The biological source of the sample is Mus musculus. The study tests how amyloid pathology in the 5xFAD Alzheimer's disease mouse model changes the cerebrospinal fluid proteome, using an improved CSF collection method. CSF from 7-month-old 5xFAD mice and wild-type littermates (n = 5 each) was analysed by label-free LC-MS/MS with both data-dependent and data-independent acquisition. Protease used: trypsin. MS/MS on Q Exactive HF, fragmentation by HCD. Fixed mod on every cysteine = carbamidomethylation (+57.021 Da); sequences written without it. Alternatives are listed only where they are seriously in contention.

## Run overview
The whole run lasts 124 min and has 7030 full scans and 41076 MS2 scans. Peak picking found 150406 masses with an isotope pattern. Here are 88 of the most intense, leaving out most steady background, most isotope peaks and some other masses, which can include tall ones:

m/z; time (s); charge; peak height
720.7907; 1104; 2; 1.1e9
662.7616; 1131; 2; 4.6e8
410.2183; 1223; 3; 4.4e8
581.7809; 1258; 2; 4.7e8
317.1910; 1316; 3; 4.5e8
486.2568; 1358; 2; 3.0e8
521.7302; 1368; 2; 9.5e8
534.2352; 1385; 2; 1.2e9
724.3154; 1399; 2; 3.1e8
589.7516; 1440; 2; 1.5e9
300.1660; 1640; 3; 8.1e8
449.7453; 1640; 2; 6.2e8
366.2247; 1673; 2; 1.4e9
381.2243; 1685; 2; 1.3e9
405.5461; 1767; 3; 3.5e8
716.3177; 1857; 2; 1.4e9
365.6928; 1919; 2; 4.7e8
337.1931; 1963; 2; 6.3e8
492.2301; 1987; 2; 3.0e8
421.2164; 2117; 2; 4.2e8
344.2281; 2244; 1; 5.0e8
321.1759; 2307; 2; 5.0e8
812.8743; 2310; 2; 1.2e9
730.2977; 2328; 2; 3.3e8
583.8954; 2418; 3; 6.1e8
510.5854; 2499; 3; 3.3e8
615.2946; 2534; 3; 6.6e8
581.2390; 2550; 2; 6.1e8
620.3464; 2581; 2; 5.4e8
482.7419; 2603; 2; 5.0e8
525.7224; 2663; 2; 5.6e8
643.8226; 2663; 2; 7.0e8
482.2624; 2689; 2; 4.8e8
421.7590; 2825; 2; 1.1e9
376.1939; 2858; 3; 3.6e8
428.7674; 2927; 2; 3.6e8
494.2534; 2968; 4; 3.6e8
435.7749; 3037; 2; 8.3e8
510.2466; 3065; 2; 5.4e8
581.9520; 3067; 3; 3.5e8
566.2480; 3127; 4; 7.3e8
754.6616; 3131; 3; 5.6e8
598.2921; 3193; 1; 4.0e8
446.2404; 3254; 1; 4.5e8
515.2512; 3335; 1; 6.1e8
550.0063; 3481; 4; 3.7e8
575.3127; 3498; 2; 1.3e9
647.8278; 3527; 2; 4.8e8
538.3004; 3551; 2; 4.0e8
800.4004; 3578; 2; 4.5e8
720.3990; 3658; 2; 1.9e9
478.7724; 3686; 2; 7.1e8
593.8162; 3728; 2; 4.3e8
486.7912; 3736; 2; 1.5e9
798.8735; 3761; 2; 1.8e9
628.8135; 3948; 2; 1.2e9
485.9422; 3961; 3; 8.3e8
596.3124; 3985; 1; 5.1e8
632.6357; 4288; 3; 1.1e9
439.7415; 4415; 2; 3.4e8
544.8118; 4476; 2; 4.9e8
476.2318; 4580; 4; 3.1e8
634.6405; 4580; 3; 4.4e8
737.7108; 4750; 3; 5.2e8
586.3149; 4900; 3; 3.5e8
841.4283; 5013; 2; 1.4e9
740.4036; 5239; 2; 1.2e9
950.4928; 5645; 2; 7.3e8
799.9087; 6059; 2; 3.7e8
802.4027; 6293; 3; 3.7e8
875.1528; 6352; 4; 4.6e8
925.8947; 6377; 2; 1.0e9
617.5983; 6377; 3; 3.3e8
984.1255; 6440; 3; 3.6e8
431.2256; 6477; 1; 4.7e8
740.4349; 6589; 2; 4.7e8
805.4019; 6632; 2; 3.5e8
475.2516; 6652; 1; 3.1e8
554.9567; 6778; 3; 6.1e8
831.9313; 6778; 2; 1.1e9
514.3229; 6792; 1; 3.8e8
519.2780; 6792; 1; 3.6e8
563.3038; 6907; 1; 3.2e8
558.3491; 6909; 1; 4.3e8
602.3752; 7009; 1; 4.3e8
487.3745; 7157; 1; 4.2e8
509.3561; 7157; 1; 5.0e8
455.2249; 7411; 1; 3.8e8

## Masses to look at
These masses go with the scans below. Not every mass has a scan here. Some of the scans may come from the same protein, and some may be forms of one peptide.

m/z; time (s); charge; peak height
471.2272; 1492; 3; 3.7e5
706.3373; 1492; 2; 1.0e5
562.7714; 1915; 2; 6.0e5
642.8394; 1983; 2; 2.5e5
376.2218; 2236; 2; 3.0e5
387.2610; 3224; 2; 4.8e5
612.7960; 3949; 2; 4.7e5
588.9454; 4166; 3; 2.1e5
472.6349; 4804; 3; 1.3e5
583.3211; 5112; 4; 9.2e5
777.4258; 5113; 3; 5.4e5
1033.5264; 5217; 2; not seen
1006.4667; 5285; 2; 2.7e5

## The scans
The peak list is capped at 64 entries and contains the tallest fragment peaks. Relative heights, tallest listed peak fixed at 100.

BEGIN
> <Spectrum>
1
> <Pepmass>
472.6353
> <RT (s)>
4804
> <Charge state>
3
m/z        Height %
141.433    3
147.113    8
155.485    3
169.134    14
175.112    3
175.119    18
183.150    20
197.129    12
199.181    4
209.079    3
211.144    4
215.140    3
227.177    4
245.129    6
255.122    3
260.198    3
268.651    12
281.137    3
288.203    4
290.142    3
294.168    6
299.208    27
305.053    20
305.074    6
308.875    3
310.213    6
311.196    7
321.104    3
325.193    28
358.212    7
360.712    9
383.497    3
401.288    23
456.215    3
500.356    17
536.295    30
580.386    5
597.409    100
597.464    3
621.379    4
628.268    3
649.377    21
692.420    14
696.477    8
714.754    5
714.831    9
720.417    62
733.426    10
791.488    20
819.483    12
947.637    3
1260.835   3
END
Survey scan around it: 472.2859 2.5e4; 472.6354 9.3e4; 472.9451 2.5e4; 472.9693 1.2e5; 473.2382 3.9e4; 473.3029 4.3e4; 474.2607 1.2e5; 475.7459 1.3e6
Suggested sequence: RHLELAVPVILR, secure
Annotated peaks: 175.119 [y1] | 288.203 [y2] | 401.288 [y3] | 500.356 [y4] | 597.409 [y5] | 299.208 [y5^2] | 696.477 [y6] | 294.168 [b2] | 536.295 [b4] | 268.651 [b4^2] | 649.377 [b5] | 325.193 [b5^2] | 720.417 [b6] | 360.712 [b6^2] | 819.483 [b7] | 580.386 [y5-17] | 692.420 [a6] | 791.488 [a7] | 169.134 [int VP-28] | 197.129 [int VP] | 199.181 [int IL-28] | 227.177 [int IL] | 310.213 [int PVI]

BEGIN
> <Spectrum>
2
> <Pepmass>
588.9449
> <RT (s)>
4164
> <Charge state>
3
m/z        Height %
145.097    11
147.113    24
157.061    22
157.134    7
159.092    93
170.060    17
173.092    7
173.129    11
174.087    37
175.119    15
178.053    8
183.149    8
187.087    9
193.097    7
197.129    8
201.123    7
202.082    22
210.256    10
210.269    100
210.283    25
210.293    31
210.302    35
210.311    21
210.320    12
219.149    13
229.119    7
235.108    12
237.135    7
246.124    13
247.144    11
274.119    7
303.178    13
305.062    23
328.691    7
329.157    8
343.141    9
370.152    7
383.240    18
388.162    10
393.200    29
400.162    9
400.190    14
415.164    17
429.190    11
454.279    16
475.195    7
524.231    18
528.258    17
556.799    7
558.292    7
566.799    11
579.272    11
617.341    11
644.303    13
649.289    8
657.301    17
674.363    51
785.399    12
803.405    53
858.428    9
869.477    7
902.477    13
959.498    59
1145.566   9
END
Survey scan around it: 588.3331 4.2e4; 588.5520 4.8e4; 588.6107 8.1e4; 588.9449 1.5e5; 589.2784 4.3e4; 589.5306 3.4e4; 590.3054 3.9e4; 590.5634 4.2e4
Suggested sequence: NSWGSSWGVEGYAHVK as its M+1 isotope, secure
Annotated peaks: 147.113 [y1] | 383.240 [y3] | 454.279 [y4] | 617.341 [y5] | 674.363 [y6] | 803.405 [y7] | 902.477 [y8] | 959.498 [y9] | 1145.566 [y10] | 202.082 [b2] | 388.162 [b3] | 785.399 [y7-18] | 393.200 [y7-18^2] | 370.152 [b3-18] | 174.087 [a2] | 201.123 [int VE-28] | 229.119 [int VE] | 235.108 [int YA] | 237.135 [int HV] | 246.124 [int SW-28] | 274.119 [int SW] | 429.190 [int GYAH] | 159.092 [imm. W]

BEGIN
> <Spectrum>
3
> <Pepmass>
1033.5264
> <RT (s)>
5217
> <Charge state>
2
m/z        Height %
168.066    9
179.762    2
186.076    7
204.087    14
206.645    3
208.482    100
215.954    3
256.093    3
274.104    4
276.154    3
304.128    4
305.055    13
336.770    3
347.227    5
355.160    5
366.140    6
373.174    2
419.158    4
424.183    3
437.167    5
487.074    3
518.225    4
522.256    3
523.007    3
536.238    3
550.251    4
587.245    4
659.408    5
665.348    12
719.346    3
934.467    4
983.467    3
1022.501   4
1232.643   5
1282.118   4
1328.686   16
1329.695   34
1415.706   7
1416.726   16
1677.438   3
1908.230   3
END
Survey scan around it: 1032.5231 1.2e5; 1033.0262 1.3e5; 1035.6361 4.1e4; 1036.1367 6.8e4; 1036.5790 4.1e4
Suggested sequence: VDGTYISPPLSCDQAISLK as its M+2 isotope, probable
Annotated peaks: 347.227 [y3] | 659.408 [y6] | 934.467 [y8] | 1328.686 [y12] | 1415.706 [y13] | 373.174 [b4] | 536.238 [b5] | 355.160 [b4-18] | 518.225 [b5-18] | 1329.695 [y12+i]

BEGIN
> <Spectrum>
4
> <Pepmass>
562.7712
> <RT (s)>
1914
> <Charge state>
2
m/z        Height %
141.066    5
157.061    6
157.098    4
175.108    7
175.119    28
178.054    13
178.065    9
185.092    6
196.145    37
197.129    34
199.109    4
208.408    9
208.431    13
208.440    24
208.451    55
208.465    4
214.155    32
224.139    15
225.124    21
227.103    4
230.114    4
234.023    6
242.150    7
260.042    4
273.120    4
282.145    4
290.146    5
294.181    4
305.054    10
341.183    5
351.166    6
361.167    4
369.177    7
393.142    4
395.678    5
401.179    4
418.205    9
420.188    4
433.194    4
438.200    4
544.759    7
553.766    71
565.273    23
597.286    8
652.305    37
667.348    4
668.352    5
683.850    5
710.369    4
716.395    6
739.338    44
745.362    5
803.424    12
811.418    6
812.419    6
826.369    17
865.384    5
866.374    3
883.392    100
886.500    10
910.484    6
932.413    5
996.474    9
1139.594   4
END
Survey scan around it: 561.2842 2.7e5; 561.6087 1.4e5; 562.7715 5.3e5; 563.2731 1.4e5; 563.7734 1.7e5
Suggested sequence: QLGSSSFQDR, secure
Annotated peaks: 175.119 [y1] | 290.146 [y2] | 418.205 [y3] | 565.273 [y4] | 652.305 [y5] | 739.338 [y6] | 826.369 [y7] | 883.392 [y8] | 996.474 [y9] | 242.150 [b2] | 273.120 [y2-17] | 401.179 [y3-17] | 361.167 [y6-18^2] | 865.384 [y8-18] | 433.194 [y8-18^2] | 224.139 [b2-18] | 225.124 [b2-17] | 282.145 [b3-17] | 369.177 [b4-17] | 932.413 [b9-18] | 214.155 [a2] | 553.766 [precursor-18^2]

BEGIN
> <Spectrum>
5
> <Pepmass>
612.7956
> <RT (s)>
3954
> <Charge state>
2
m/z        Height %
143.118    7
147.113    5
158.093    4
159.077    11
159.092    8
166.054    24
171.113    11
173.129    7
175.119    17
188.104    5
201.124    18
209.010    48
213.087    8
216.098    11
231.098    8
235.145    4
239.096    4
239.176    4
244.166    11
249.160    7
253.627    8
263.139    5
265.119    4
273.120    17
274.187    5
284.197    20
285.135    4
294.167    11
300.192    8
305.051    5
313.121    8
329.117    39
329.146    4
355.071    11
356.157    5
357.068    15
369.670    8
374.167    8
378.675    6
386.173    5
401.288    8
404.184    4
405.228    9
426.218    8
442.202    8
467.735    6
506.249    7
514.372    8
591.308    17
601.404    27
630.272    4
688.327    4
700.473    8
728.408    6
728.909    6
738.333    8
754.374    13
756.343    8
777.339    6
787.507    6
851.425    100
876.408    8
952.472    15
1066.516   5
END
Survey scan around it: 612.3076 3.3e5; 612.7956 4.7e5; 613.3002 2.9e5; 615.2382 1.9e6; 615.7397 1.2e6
Suggested sequence: TGNTPYWMVR, secure
Annotated peaks: 175.119 [y1] | 274.187 [y2] | 405.228 [y3] | 591.308 [y4] | 754.374 [y5] | 851.425 [y6] | 426.218 [y6^2] | 952.472 [y7] | 1066.516 [y8] | 159.077 [b2] | 273.120 [b3] | 374.167 [b4] | 158.093 [y1-17] | 467.735 [y7-18^2] | 356.157 [b4-18] | 159.092 [imm. W]

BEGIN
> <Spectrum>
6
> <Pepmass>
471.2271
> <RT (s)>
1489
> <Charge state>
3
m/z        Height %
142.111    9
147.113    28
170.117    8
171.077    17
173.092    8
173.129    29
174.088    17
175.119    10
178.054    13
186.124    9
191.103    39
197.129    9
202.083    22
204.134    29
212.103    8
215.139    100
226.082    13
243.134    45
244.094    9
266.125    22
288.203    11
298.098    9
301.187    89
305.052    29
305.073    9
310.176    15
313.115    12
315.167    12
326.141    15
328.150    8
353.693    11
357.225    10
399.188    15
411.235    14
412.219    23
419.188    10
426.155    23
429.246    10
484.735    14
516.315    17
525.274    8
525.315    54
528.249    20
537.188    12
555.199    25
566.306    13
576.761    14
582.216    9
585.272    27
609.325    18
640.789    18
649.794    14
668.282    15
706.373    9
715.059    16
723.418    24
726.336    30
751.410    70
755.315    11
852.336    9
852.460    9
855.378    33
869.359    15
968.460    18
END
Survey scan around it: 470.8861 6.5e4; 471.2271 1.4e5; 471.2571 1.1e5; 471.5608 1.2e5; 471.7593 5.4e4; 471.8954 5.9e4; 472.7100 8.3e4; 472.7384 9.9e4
Suggested sequence: LENSLECHQPGK, secure
Annotated peaks: 147.113 [y1] | 204.134 [y2] | 301.187 [y3] | 429.246 [y4] | 566.306 [y5] | 726.336 [y6] | 855.378 [y7] | 968.460 [y8] | 484.735 [y8^2] | 528.249 [y9^2] | 585.272 [y10^2] | 649.794 [y11^2] | 243.134 [b2] | 186.124 [y2-18] | 411.235 [y4-18] | 412.219 [y4-17] | 419.188 [y7-18^2] | 576.761 [y10-17^2] | 640.789 [y11-18^2] | 215.139 [a2] | 174.088 [int NS-28] | 202.083 [int NS] | 226.082 [int EN-18] | 244.094 [int EN] | 266.125 [int HQ] | 298.098 [int CH] | 315.167 [int NSL] | 426.155 [int CHQ] | 555.199 [int ECHQ]

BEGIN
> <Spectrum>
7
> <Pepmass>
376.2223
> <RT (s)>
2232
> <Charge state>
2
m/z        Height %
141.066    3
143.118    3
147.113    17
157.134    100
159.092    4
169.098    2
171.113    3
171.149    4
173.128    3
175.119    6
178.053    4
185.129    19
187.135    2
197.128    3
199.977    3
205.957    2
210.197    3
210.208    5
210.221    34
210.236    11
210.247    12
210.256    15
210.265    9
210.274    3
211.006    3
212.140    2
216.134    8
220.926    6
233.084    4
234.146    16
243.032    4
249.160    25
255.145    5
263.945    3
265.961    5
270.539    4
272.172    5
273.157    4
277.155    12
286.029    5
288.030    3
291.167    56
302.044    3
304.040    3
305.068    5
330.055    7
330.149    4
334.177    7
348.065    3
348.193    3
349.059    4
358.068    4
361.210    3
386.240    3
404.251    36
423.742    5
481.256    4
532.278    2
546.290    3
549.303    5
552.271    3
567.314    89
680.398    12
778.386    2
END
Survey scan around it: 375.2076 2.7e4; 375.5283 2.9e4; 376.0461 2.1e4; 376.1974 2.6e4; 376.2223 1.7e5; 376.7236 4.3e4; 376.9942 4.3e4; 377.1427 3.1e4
Suggested sequence: ALYLGSK, secure
Annotated peaks: 147.113 [y1] | 234.146 [y2] | 291.167 [y3] | 404.251 [y4] | 567.314 [y5] | 680.398 [y6] | 185.129 [b2] | 348.193 [b3] | 216.134 [y2-18] | 273.157 [y3-18] | 386.240 [y4-18] | 549.303 [y5-18] | 157.134 [a2] | 143.118 [int LG-28] | 171.113 [int LG] | 249.160 [int LY-28] | 277.155 [int LY] | 334.177 [int YLG]

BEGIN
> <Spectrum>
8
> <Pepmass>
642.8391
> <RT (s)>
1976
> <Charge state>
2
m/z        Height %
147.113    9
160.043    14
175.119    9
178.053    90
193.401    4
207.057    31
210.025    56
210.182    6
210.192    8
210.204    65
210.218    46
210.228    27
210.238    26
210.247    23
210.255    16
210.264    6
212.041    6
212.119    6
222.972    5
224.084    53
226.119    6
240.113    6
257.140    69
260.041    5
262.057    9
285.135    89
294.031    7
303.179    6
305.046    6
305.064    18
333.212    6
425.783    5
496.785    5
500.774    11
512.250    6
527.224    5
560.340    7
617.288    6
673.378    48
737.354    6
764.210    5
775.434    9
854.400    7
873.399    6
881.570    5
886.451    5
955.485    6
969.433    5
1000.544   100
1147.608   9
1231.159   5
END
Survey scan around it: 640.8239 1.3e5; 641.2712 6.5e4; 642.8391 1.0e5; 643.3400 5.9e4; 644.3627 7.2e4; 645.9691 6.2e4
Suggested sequence: HFPQSQAGVSVK, secure
Annotated peaks: 147.113 [y1] | 333.212 [y3] | 560.340 [y6] | 775.434 [y8] | 1000.544 [y10] | 500.774 [y10^2] | 1147.608 [y11] | 285.135 [b2] | 886.451 [y9-17] | 257.140 [a2] | 512.250 [int PQSQA]

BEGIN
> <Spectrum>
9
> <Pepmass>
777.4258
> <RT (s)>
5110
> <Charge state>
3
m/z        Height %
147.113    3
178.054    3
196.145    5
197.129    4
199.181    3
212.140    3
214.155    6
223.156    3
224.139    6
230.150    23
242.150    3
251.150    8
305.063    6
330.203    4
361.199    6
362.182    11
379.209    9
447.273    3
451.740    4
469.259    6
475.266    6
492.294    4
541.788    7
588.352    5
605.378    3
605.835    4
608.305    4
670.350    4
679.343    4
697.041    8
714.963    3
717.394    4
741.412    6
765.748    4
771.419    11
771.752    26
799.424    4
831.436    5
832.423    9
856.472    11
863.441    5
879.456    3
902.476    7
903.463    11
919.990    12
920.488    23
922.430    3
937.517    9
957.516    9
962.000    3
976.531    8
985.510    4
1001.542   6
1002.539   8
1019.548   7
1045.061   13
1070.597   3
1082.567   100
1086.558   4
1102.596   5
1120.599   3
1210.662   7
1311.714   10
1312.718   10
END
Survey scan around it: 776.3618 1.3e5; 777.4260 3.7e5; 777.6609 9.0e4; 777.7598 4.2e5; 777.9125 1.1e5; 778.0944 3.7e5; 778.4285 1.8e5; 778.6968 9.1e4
Suggested sequence: QLHLLEDAVTKPELRPCPTL, secure
Annotated peaks: 330.203 [y3] | 856.472 [y7] | 985.510 [y8] | 1082.567 [y9] | 541.788 [y9^2] | 1210.662 [y10] | 605.835 [y10^2] | 1311.714 [y11] | 741.412 [y13^2] | 863.441 [y15^2] | 919.990 [y16^2] | 976.531 [y17^2] | 1045.061 [y18^2] | 697.041 [y18^3] | 242.150 [b2] | 379.209 [b3] | 492.294 [b4] | 605.378 [b5] | 920.488 [b8] | 1019.548 [b9] | 1120.599 [b10] | 224.139 [b2-18] | 361.199 [b3-18] | 362.182 [b3-17] | 475.266 [b4-17] | 588.352 [b5-17] | 717.394 [b6-17] | 831.436 [b7-18] | 832.423 [b7-17] | 902.476 [b8-18] | 903.463 [b8-17] | 451.740 [b8-18^2] | 1001.542 [b9-18] | 1102.596 [b10-18] | 214.155 [a2] | 771.419 [precursor-18^3] | 771.752 [precursor-17^3] | 212.140 [int TK-18] | 223.156 [int LH-28] | 230.150 [int TK] | 251.150 [int LH] | 1312.718 [y11+i]

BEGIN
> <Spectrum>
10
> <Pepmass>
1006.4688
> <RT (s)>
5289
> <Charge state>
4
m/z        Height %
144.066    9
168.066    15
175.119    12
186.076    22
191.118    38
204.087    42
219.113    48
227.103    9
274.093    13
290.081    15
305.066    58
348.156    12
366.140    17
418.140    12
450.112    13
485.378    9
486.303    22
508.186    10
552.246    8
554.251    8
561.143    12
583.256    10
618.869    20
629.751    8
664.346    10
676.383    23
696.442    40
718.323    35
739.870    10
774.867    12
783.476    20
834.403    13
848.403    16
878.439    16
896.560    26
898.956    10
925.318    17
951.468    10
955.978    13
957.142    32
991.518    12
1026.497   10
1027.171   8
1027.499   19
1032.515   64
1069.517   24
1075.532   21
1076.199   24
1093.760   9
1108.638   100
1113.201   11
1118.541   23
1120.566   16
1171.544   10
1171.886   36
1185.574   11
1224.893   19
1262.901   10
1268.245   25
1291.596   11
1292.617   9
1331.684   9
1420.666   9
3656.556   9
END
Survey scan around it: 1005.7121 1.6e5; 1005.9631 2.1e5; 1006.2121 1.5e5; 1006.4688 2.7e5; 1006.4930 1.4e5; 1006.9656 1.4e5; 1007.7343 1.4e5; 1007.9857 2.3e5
Suggested sequence: FAECCEQPEPFRGECIVNSENDDKPDLSPLPLTR as its M+3 isotope, probable
Annotated peaks: 175.119 [y1] | 486.303 [y4] | 696.442 [y6] | 783.476 [y7] | 896.560 [y8] | 1108.638 [y10] | 618.869 [y11^2] | 676.383 [y12^2] | 898.956 [y16^2] | 955.978 [y17^2] | 957.142 [y25^3] | 1032.515 [y27^3] | 1171.544 [y30^3] | 1224.893 [y31^3] | 1291.596 [y33^3] | 219.113 [b2] | 348.156 [b3] | 508.186 [b4] | 925.318 [b7] | 191.118 [a2] | 227.103 [int PE] | 290.081 [int EC] | 418.140 [int CEQ] | 450.112 [int ECC] | 1171.886 [y30^3+i]

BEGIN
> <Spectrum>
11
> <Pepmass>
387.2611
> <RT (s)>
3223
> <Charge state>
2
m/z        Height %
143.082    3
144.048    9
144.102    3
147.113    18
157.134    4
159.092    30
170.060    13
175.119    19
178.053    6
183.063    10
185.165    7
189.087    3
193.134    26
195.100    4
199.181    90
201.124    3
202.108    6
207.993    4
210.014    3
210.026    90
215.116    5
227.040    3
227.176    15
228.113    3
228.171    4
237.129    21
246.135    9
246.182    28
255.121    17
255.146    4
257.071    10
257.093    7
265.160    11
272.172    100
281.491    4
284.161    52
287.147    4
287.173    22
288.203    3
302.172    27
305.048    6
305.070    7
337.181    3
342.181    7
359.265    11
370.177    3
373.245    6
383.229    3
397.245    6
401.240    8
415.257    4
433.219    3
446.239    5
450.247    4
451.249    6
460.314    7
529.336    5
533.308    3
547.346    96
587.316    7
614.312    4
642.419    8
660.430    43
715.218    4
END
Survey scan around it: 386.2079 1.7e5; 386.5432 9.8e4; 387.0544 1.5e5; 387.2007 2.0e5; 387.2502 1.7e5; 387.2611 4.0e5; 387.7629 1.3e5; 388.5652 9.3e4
Suggested sequence: LLSTLVK, secure
Annotated peaks: 147.113 [y1] | 246.182 [y2] | 359.265 [y3] | 460.314 [y4] | 547.346 [y5] | 660.430 [y6] | 227.176 [b2] | 415.257 [b4] | 228.171 [y2-18] | 529.336 [y5-18] | 642.419 [y6-18] | 397.245 [b4-18] | 199.181 [a2] | 284.161 [int LST-18] | 302.172 [int LST] | 401.240 [int STLV]

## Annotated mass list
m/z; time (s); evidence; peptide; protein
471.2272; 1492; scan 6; LENSLECHQPGK; Albfm1
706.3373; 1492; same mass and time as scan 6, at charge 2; LENSLECHQPGK; Albfm1
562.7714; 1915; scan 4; QLGSSSFQDR; Albfm1
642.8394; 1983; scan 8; HFPQSQAGVSVK; Ctso
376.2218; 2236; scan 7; ALYLGSK; Ctso
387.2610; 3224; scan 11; LLSTLVK; Albfm1
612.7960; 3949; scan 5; TGNTPYWMVR; Ctso
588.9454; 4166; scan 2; NSWGSSWGVEGYAHVK as its M+1 isotope; Ctso
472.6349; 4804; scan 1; RHLELAVPVILR; Albfm1
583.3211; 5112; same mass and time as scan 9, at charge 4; QLHLLEDAVTKPELRPCPTL; Agrn
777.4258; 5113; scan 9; QLHLLEDAVTKPELRPCPTL; Agrn
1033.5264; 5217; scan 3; VDGTYISPPLSCDQAISLK as its M+2 isotope; Albfm1
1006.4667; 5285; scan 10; FAECCEQPEPFRGECIVNSENDDKPDLSPLPLTR as its M+3 isotope; Albfm1

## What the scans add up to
- Scans 1, 3, 4, 6, 10 and 11: 6 peptides of Albumin superfamily member 1 (Albfm1, F8VQ07). These scans cover residues 301-334, 363-374, 389-400, 423-432, 519-537 and 555-561 of its 620 residues.
- Scans 2, 5, 7 and 8: 4 peptides of Cathepsin O (Ctso, Q8BM88). These scans cover residues 73-79, 197-208 and 270-295 of its 312 residues.